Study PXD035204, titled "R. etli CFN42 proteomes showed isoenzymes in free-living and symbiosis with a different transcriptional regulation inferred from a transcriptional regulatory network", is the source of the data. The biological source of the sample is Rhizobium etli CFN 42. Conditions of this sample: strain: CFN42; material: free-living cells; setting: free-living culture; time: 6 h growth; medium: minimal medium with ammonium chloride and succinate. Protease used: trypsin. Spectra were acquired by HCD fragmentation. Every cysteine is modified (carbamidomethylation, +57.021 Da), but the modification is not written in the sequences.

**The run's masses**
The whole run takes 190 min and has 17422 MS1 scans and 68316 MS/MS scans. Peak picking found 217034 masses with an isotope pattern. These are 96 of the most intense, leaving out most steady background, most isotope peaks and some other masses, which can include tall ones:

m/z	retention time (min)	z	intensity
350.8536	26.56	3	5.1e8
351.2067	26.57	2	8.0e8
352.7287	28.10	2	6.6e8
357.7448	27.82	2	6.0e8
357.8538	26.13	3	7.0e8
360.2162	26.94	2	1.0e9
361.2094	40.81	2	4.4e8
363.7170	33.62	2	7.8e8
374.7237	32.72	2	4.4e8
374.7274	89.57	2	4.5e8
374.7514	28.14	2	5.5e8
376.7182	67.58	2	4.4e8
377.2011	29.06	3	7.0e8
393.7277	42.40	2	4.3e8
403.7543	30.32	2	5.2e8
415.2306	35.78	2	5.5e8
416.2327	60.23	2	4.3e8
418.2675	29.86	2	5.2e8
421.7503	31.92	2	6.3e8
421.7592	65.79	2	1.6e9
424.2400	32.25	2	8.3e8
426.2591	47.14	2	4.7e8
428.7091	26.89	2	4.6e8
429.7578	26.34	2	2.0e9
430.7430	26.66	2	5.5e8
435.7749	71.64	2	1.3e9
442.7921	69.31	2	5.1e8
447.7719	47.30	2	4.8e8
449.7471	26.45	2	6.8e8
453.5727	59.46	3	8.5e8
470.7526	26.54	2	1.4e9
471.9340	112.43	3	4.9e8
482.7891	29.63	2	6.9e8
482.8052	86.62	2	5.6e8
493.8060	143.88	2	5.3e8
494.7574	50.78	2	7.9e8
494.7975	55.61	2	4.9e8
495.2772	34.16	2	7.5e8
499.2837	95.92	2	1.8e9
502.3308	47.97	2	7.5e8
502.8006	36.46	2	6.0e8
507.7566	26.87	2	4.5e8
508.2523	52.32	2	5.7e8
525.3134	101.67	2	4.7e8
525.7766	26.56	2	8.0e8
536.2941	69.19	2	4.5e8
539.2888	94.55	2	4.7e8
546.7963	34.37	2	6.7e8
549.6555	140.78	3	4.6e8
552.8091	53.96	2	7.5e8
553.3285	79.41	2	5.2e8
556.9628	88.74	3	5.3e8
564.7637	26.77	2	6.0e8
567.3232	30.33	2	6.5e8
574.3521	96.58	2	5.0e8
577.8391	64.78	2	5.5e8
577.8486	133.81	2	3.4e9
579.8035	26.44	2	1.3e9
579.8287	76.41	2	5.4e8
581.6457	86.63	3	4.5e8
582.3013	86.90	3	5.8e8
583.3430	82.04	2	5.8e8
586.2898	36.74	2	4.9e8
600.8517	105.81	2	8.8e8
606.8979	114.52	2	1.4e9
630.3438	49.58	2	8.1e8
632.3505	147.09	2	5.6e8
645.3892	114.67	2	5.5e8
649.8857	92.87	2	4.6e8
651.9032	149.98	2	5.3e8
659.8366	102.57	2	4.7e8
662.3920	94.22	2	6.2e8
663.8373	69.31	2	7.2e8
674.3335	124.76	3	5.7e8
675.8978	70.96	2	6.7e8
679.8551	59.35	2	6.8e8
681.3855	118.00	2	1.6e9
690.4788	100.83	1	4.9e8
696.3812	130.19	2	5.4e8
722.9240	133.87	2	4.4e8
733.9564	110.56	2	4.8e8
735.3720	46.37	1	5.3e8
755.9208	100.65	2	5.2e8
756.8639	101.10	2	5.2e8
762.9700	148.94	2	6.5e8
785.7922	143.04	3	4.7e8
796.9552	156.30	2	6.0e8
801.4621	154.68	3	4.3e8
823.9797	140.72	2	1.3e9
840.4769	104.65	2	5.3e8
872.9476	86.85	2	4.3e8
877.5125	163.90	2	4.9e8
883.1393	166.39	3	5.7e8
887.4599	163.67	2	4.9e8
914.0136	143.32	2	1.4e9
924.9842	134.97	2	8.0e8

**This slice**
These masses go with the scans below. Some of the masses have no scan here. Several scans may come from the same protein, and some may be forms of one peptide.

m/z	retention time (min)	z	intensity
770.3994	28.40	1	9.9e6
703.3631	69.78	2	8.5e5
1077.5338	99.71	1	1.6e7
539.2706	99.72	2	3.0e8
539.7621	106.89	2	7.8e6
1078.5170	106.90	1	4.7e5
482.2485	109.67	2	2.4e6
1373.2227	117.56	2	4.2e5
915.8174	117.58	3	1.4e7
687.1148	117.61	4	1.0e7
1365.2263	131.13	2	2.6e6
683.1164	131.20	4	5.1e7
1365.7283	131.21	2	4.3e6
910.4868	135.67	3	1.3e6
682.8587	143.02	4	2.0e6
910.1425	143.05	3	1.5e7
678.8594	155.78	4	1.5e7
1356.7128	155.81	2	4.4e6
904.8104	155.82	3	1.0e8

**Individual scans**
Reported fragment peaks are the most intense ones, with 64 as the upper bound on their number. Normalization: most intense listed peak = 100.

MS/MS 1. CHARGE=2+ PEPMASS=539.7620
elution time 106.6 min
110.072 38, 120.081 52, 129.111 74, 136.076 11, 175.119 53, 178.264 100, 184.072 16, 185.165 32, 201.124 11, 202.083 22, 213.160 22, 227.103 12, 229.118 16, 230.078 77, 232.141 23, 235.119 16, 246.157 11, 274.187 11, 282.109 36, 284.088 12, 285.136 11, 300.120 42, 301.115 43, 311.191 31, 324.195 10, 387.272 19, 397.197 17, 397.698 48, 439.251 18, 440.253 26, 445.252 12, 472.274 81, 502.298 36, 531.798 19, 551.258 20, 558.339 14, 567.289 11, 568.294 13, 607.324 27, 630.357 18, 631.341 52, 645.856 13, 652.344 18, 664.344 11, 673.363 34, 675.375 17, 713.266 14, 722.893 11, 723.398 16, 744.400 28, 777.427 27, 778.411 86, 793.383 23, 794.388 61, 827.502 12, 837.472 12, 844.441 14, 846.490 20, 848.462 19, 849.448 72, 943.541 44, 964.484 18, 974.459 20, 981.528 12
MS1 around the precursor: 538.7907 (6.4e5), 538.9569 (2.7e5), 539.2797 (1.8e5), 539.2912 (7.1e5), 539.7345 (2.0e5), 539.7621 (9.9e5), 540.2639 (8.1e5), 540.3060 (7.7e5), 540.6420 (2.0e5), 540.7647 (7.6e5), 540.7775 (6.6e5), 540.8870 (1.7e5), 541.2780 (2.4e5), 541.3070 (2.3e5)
Proposed peptides: {"NDAFQ(+0.98)DLVR": "almost certain"}
From: Elongation factor Ts (tsf, Q2K8Y6)
Labelled peaks:
immonium F 120.081
y1 175.119
a2 202.083
b2 230.078
y2 274.187
b3-NH3 284.088
b3 301.115
y3 387.272
y4 502.298
y5 631.341
y6 778.411
y7 849.448
y8 964.484

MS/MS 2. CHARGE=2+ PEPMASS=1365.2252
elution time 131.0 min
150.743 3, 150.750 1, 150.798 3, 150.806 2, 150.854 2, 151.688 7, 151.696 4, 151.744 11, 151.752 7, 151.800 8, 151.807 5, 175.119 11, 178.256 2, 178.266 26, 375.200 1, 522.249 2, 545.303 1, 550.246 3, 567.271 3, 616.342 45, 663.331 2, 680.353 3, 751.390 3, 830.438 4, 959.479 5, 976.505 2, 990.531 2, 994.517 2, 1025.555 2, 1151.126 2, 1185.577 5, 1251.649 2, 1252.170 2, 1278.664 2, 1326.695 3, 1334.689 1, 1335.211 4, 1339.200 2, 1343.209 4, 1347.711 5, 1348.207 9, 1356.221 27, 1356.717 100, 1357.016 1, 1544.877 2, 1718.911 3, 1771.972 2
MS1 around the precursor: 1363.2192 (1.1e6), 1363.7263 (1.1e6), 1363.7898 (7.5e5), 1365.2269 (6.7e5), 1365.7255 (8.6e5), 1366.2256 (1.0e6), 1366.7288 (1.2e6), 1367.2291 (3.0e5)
Proposed peptides: {"QVAMHIAATAPLAIRPEEVDAAVAER": "highly likely"}
From: Elongation factor Ts (tsf, Q2K8Y6)
Labelled peaks:
y1 175.119
y3 375.200
y5 545.303
b5-NH3 550.246
b5 567.271
y6 616.342
b6-NH3 663.331
b6 680.353
b7 751.390
y8 830.438
y9 959.479
b10-H2O 976.505
b10 994.517
y20^2+ 1025.555
y11 1185.577
parent-H2O^2+ 1356.221
parent-NH3^2+ 1356.717
b15 1544.877
y16-NH3 1718.911

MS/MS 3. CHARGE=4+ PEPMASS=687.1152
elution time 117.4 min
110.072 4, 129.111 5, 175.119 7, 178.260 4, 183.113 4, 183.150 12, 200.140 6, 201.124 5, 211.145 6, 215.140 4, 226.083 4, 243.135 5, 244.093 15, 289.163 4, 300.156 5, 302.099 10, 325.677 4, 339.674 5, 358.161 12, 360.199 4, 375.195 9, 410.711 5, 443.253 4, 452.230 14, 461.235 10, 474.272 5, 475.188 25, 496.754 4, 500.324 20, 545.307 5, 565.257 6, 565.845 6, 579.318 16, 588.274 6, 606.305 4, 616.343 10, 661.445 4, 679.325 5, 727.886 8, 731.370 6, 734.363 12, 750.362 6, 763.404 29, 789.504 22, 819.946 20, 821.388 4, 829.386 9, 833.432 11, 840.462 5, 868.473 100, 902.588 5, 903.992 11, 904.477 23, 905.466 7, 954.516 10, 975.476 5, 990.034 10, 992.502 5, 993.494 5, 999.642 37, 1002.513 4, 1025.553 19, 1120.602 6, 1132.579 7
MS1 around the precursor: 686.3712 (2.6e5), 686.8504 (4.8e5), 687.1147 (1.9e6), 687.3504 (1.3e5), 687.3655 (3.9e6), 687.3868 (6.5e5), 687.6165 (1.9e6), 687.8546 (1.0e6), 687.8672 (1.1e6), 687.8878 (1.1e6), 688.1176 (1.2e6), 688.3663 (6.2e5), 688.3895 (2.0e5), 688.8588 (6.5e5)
Compared with scan 2, the neutral mass is about 16.00 Da heavier. Shared peaks include scan 2's y1, y3, y5, y6 and y20^2+.
Proposed peptides: {"QVAM(+15.99)HIAATAPLAIRPEEVDAAVAER": "almost certain"}
From: Elongation factor Ts (tsf, Q2K8Y6)
Labelled peaks:
immonium H 110.072
y1 175.119
internal PL-CO 183.150
a2 200.140
internal PL 211.145
internal VAE 300.156
b6-H2O^2+ 339.674
internal EEV 358.161
y3 375.195
b8-H2O^2+ 410.711
b9-H2O^2+ 461.235
y4 474.272
b10-H2O^2+ 496.754
y5 545.307
b5-H2O 565.257
y16^3+ 579.318
y6 616.343
b6-NH3 679.325
y13^2+ 727.886
y7 731.370
b7-NH3 750.362
y14^2+ 763.404
y15^2+ 819.946
y16^2+ 868.473
y17^2+ 903.992
y18^2+ 954.516
y19^2+ 990.034
b10-H2O 992.502
b10-NH3 993.494
y20^2+ 1025.553

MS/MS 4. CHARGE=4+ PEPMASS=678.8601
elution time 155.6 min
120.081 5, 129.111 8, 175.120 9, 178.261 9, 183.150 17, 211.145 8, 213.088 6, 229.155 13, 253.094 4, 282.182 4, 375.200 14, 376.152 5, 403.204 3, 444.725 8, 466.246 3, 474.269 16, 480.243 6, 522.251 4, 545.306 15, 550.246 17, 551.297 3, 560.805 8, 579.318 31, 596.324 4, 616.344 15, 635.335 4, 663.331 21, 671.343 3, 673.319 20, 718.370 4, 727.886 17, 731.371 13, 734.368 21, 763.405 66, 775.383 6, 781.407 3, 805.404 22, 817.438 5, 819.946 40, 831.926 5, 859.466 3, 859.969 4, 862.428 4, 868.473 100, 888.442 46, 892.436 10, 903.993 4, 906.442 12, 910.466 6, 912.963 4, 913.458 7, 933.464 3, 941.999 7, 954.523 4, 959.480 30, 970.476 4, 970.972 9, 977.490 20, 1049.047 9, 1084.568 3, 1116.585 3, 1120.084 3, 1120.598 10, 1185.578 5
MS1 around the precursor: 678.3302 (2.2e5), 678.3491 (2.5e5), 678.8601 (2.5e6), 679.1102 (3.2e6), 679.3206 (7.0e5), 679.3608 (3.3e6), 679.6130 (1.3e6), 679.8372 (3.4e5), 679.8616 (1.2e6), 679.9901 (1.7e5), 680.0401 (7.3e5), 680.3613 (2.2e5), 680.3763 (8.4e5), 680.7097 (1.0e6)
Relative to scan 2, this peptide measures about 17.02 Da lighter. Recurring here: that scan's y1, y3, y5, y6, y9 and y11. Moved by the same mass: that scan's b5 to 550.246, b6 to 663.331, b7 to 734.368, b10 to 977.490.
Proposed peptides: {"(-17.03)-QVAMHIAATAPLAIRPEEVDAAVAER": "almost certain"}
From: Elongation factor Ts (tsf, Q2K8Y6)
Labelled peaks:
y1 175.120
internal PL-CO 183.150
internal PL 211.145
internal APL 282.182
y3 375.200
b8^2+ 403.204
b9-H2O^2+ 444.725
y4 474.269
y9^2+ 480.243
a5 522.251
y5 545.306
b5 550.246
y16^3+ 579.318
y6 616.344
a6 635.335
b6 663.331
y12^2+ 671.343
y13^2+ 727.886
y7 731.371
b7 734.368
y14^2+ 763.405
b8 805.404
y15^2+ 819.946
y16-H2O^2+ 859.466
y16-H2O^2+ 13C 859.969
y16^2+ 868.473
b9-H2O 888.442
y17^2+ 903.993
b18^2+ 941.999
y18^2+ 954.523
y9 959.480
b10 977.490
b20^2+ 1049.047
b21^2+ 1084.568
b22^2+ 1120.084
y11 1185.578

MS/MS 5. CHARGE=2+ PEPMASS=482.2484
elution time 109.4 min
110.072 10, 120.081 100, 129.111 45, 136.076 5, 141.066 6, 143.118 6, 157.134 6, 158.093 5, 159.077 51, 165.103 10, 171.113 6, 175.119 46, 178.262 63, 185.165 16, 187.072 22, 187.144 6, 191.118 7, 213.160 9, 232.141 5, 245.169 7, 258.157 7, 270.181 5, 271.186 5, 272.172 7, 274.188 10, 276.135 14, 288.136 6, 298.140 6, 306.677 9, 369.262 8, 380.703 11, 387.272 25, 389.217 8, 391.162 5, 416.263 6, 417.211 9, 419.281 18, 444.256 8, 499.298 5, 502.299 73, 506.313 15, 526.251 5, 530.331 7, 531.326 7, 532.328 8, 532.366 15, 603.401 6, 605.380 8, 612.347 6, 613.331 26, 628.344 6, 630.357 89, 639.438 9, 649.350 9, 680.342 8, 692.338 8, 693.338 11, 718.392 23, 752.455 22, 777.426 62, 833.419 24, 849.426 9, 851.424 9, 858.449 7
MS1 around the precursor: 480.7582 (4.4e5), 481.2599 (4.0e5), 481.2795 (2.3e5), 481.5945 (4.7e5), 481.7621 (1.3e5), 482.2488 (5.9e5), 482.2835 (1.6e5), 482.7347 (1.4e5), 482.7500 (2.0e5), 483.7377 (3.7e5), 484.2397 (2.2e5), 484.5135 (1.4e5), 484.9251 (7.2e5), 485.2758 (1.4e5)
Compared with scan 1, the neutral mass is about 115.03 Da lighter. Shared peaks include scan 1's y1, y2, y3 and y4.
Proposed peptides: {"DAFQDLVR": "almost certain"}
From: Elongation factor Ts (tsf, Q2K8Y6)
Labelled peaks:
immonium F 120.081
y1-NH3 158.093
a2 159.077
y1 175.119
internal LV-CO 185.165
b2 187.072
internal LV 213.160
y2 274.188
internal FQ 276.135
y5-H2O^2+ 306.677
y3-H2O 369.262
y6-NH3^2+ 380.703
y3 387.272
y6^2+ 389.217
internal FQD 391.162
y4 502.299
y5-H2O 612.347
y5-NH3 613.331
y5 630.357
y6 777.426

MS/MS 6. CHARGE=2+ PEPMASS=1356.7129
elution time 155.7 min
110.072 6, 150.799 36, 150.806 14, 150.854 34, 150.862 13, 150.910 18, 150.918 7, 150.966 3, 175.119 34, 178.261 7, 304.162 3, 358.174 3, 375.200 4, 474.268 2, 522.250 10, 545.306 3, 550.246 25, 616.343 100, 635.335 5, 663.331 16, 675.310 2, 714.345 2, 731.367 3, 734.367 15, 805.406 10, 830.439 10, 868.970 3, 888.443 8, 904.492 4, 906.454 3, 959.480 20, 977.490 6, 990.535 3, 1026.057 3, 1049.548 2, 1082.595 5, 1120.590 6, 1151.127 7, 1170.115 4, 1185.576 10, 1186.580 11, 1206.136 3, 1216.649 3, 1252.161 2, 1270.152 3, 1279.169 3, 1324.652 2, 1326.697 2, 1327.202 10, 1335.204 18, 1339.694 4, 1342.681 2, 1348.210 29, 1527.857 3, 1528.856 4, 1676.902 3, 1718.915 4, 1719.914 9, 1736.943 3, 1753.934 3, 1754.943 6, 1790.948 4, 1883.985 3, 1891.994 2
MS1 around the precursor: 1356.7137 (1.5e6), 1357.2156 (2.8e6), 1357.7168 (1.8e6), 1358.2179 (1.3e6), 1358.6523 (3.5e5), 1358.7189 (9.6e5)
The same neutral mass as scan 4, in a different charge state and at about the same time. Shared peaks include scan 4's y1, y3, y4, y5, y6, y7, y9 and y11.
Proposed peptides: {"(-17.03)-QVAMHIAATAPLAIRPEEVDAAVAER": "almost certain"}
From: Elongation factor Ts (tsf, Q2K8Y6)
Labelled peaks:
immonium H 110.072
y1 175.119
y2 304.162
y3-NH3 358.174
y3 375.200
y4 474.268
a5 522.250
y5 545.306
b5 550.246
y6 616.343
a6 635.335
b6 663.331
y7-NH3 714.345
y7 731.367
b7 734.367
b8 805.406
y8 830.439
b17-NH3^2+ 868.970
b9-H2O 888.443
b9 906.454
y9 959.480
b10 977.490
y11 1185.576
y11 13C 1186.580
y12-NH3 1324.652
parent-NH3^2+ 1348.210
b15 1527.857
b15 13C 1528.856
y16-NH3 1718.915
b17 1753.934

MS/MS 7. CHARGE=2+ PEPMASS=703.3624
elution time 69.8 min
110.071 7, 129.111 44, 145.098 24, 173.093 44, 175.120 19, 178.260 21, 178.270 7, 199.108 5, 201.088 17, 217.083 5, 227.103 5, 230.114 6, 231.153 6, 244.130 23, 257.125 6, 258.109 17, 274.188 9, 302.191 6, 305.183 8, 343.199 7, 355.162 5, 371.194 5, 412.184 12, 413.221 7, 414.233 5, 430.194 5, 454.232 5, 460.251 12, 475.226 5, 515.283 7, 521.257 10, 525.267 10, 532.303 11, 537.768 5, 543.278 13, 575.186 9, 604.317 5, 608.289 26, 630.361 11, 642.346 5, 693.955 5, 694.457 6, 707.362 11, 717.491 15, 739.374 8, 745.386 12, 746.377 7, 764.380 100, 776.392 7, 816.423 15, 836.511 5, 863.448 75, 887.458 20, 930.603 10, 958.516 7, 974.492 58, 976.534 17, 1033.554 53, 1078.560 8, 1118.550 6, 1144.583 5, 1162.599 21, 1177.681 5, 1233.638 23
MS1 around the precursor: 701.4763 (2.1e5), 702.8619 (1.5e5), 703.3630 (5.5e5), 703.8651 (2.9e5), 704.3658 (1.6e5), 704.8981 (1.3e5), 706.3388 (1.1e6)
Proposed peptides: {"TAAEGLVGVSSEGTK": "almost certain"}
From: Elongation factor Ts (tsf, Q2K8Y6)
Labelled peaks:
a2 145.098
b2 173.093
internal AE 201.088
internal SE 217.083
b3 244.130
internal AEG 258.109
y3 305.183
internal VGVS 343.199
b4-H2O 355.162
internal AEGL 371.194
b5-H2O 412.184
b5 430.194
a6 515.283
y5 521.257
b6-H2O 525.267
b6 543.278
y6 608.289
b7 642.346
y7 707.362
y8 764.380
y9 863.448
y10-H2O 958.516
y10 976.534
y11 1033.554
y12-H2O 1144.583
y12 1162.599
y13 1233.638

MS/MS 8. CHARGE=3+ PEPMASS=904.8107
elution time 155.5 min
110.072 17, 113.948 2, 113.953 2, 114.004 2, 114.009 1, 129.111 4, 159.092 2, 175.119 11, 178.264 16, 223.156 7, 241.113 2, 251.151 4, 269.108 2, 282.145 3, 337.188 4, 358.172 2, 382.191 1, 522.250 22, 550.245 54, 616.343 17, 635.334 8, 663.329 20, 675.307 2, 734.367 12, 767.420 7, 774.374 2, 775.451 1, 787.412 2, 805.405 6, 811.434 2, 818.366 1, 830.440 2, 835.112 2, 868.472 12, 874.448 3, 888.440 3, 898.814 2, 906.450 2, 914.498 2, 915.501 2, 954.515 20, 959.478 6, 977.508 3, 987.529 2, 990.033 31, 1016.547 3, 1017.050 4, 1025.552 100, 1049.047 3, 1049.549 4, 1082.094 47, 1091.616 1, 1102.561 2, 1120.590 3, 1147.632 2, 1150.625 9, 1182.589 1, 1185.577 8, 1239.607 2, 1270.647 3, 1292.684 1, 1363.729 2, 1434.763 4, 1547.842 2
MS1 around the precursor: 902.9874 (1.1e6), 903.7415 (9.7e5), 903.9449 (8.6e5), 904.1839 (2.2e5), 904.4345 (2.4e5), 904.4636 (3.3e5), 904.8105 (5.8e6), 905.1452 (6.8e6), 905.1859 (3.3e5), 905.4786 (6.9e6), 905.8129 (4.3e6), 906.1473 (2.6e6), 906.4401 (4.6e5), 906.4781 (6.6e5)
The same neutral mass as scan 6, in a different charge state and at about the same time. The peaks in common include that scan's b7, b8, b9, y1, y6, y8, y9 and y11.
Proposed peptides: {"(-17.03)-QVAMHIAATAPLAIRPEEVDAAVAER": "almost certain"}
From: Elongation factor Ts (tsf, Q2K8Y6)
Labelled peaks:
immonium H 110.072
y1 175.119
internal HI-CO 223.156
internal MH-CO 241.113
internal HI 251.151
internal MH 269.108
b3 282.145
y3-NH3 358.172
internal MHI 382.191
a5 522.250
b5 550.245
y6 616.343
a6 635.334
b6 663.329
b7 734.367
b8 805.405
y15-NH3^2+ 811.434
y8 830.440
y16^2+ 868.472
b9-H2O 888.440
parent-H2O^3+ 898.814
b9 906.450
y18^2+ 954.515
y9 959.478
y19^2+ 990.033
y20-H2O^2+ 1016.547
y20-H2O^2+ 13C 1017.050
y20^2+ 1025.552
b20^2+ 1049.047
b20^2+ 13C 1049.549
y21^2+ 1082.094
y22^2+ 1150.625
y11 1185.577
y25-NH3^2+ 1292.684

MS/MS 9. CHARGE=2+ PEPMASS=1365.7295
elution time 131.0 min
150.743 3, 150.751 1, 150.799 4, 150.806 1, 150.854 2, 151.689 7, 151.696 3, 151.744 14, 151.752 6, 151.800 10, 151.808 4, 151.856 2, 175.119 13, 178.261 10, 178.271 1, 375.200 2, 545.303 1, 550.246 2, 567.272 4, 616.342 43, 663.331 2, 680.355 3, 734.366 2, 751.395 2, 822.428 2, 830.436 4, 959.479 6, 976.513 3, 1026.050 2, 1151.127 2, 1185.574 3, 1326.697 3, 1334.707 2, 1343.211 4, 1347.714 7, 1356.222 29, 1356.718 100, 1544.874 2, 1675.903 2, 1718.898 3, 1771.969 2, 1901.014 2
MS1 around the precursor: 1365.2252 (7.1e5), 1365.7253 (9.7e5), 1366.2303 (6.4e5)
Proposed peptides: {"QVAMHIAATAPLAIRPEEVDAAVAER picked at isotope +1": "highly likely"}
From: Elongation factor Ts (tsf, Q2K8Y6)
Labelled peaks:
y1 175.119
y3 375.200
y5 545.303
b5-NH3 550.246
b5 567.272
y6 616.342
b6-NH3 663.331
b6 680.355
b7-NH3 734.366
b7 751.395
b8 822.428
y8 830.436
y9 959.479
b10-H2O 976.513
y11 1185.574
parent-H2O^2+ 1356.222
parent-NH3^2+ 1356.718
b15 1544.874
y16-NH3 1718.898

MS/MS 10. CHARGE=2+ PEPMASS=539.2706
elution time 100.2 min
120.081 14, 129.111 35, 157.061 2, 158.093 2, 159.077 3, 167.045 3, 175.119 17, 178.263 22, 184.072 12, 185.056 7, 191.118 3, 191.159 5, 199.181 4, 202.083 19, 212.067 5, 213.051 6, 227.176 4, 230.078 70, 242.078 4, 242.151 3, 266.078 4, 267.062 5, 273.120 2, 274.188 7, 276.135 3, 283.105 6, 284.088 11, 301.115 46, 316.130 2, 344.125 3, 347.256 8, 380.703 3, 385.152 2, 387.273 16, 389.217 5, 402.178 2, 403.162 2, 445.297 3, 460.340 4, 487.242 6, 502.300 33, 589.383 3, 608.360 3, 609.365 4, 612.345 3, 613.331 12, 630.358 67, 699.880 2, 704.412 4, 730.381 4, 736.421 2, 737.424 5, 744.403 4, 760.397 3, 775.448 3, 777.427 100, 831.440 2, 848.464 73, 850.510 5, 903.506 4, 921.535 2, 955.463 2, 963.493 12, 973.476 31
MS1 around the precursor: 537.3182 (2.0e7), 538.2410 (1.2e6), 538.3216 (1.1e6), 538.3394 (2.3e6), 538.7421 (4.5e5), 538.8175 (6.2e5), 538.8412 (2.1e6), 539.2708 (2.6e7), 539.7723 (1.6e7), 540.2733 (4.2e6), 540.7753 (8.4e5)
Compared with scan 1, this peptide measures about 0.98 Da lighter. Shared peaks include scan 1's b2, b3, y1, y2, y3 and y4. Moved by the same mass: that scan's y5 to 630.358, y6 to 777.427, y7 to 848.464, y8 to 963.493.
Proposed peptides: {"NDAFQDLVR": "almost certain"}
From: Elongation factor Ts (tsf, Q2K8Y6)
Labelled peaks:
immonium F 120.081
y1-NH3 158.093
y1 175.119
a2 202.083
b2-H2O 212.067
b2-NH3 213.051
b2 230.078
a3 273.120
y2 274.188
internal FQ 276.135
b3-H2O 283.105
b3-NH3 284.088
b3 301.115
y6-NH3^2+ 380.703
y3 387.273
y6^2+ 389.217
y4 502.300
y5-H2O 612.345
y5-NH3 613.331
y5 630.358
y6-NH3 760.397
y6 777.427
y7-NH3 831.440
y7 848.464
y8 963.493

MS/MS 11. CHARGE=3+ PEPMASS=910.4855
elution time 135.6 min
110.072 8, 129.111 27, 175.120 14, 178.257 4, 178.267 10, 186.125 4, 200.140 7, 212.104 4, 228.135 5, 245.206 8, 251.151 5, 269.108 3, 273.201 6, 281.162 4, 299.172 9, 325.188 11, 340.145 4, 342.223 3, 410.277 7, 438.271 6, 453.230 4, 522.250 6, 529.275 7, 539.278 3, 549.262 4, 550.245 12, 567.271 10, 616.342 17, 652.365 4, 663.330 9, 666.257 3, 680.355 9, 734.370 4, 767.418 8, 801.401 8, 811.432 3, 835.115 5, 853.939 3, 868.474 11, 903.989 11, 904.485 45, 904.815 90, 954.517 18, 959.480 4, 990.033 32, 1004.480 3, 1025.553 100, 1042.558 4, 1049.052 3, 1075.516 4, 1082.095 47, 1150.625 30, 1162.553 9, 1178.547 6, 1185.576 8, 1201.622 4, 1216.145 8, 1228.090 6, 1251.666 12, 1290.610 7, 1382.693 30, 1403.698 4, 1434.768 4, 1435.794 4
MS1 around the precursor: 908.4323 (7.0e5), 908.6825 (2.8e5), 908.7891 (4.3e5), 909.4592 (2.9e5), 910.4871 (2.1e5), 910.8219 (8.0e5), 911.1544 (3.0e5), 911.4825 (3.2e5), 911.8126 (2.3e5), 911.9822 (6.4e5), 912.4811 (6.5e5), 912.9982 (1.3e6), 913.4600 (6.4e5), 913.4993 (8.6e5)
The same neutral mass as scan 2, at another charge, but 5 min later. Recurring here: scan 2's b5, b6, y1, y6, y9, y11 and y20^2+.
Proposed peptides: {"QVAMHIAATAPLAIRPEEVDAAVAER": "almost certain"}
From: Elongation factor Ts (tsf, Q2K8Y6)
Labelled peaks:
immonium H 110.072
y1 175.120
a2 200.140
b2 228.135
internal HI 251.151
internal MH 269.108
b3-H2O 281.162
b3 299.172
internal AMH 340.145
internal AMHI 453.230
a5 539.278
b5-H2O 549.262
b5-NH3 550.245
b5 567.271
y6 616.342
a6 652.365
b6-NH3 663.330
b6 680.355
b7-NH3 734.370
y15-NH3^2+ 811.432
y16^2+ 868.474
y17^2+ 903.989
parent-H2O^3+ 904.485
parent-NH3^3+ 904.815
y18^2+ 954.517
y9 959.480
y19^2+ 990.033
y20^2+ 1025.553
b20-NH3^2+ 1049.052
y21^2+ 1082.095
y22^2+ 1150.625
y11 1185.576
y23^2+ 1216.145
y24^2+ 1251.666

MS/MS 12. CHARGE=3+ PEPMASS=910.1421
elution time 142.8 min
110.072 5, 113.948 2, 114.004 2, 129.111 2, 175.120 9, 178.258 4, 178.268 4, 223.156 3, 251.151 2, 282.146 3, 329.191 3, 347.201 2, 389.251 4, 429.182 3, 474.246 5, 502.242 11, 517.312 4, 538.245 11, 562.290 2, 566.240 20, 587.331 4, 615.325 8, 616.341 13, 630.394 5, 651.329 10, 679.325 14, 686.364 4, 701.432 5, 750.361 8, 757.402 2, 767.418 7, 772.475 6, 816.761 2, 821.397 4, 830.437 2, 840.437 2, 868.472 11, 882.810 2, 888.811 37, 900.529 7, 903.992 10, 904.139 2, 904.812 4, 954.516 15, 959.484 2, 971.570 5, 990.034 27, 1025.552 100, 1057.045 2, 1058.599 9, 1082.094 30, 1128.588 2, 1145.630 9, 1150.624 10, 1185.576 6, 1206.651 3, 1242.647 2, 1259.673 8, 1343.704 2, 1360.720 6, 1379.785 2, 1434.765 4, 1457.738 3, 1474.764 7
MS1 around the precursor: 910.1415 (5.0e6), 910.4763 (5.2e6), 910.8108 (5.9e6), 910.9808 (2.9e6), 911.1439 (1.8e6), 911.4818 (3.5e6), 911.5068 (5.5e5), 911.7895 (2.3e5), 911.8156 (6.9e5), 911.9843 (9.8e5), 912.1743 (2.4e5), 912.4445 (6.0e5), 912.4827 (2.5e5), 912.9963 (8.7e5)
Against scan 4, the neutral mass is about 15.99 Da heavier. Recurring here: that scan's y1, y6, y9, y11, y16^2+, y17^2+ and y18^2+. Shifted by that mass, divided by the ion's charge: that scan's b5 to 566.240, b6 to 679.325, b7 to 750.361, b8 to 821.397, b20^2+ to 1057.045.
Proposed peptides: {"(-17.03)-QVAM(+15.99)HIAATAPLAIRPEEVDAAVAER": "almost certain"}
From: Elongation factor Ts (tsf, Q2K8Y6)
Labelled peaks:
immonium H 110.072
y1 175.120
internal HI-CO 223.156
internal HI 251.151
b3 282.146
b4 429.182
b5-CH4SO 502.242
a5 538.245
b5 566.240
b6-CH4SO 615.325
y6 616.341
a6 651.329
b6 679.325
b7-CH4SO 686.364
b7 750.361
b8-CH4SO 757.402
b8 821.397
y8 830.437
y16^2+ 868.472
parent-CH4SO^3+ 888.811
y17^2+ 903.992
parent-H2O^3+ 904.139
y18^2+ 954.516
y9 959.484
y19^2+ 990.034
y20^2+ 1025.552
b20^2+ 1057.045
y21^2+ 1082.094
y22^2+ 1150.624
y11 1185.576

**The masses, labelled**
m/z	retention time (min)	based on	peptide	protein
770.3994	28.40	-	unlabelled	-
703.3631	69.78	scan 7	TAAEGLVGVSSEGTK	tsf
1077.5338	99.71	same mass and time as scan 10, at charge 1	NDAFQDLVR	tsf
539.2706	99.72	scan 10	NDAFQDLVR	tsf
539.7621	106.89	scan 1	NDAFQ(+0.98)DLVR	tsf
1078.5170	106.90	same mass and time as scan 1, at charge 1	NDAFQ(+0.98)DLVR	tsf
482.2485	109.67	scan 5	DAFQDLVR	tsf
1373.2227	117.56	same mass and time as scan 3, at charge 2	QVAM(+15.99)HIAATAPLAIRPEEVDAAVAER	tsf
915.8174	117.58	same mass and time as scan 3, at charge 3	QVAM(+15.99)HIAATAPLAIRPEEVDAAVAER	tsf
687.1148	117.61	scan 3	QVAM(+15.99)HIAATAPLAIRPEEVDAAVAER	tsf
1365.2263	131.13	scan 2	QVAMHIAATAPLAIRPEEVDAAVAER	tsf
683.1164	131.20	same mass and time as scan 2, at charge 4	QVAMHIAATAPLAIRPEEVDAAVAER	tsf
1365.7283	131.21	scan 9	QVAMHIAATAPLAIRPEEVDAAVAER picked at isotope +1	tsf
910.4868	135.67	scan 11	QVAMHIAATAPLAIRPEEVDAAVAER	tsf
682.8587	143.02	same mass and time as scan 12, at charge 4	(-17.03)-QVAM(+15.99)HIAATAPLAIRPEEVDAAVAER	tsf
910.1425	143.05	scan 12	(-17.03)-QVAM(+15.99)HIAATAPLAIRPEEVDAAVAER	tsf
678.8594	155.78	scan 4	(-17.03)-QVAMHIAATAPLAIRPEEVDAAVAER	tsf
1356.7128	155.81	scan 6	(-17.03)-QVAMHIAATAPLAIRPEEVDAAVAER	tsf
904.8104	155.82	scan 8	(-17.03)-QVAMHIAATAPLAIRPEEVDAAVAER	tsf

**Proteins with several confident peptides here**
- Scans 1, 2, 3, 4, 5, 6, 7, 8, 9, 10, 11 and 12: 4 peptides of Elongation factor Ts (tsf, Q2K8Y6). These scans cover residues 56-70, 86-94 and 188-213 of its 308 residues.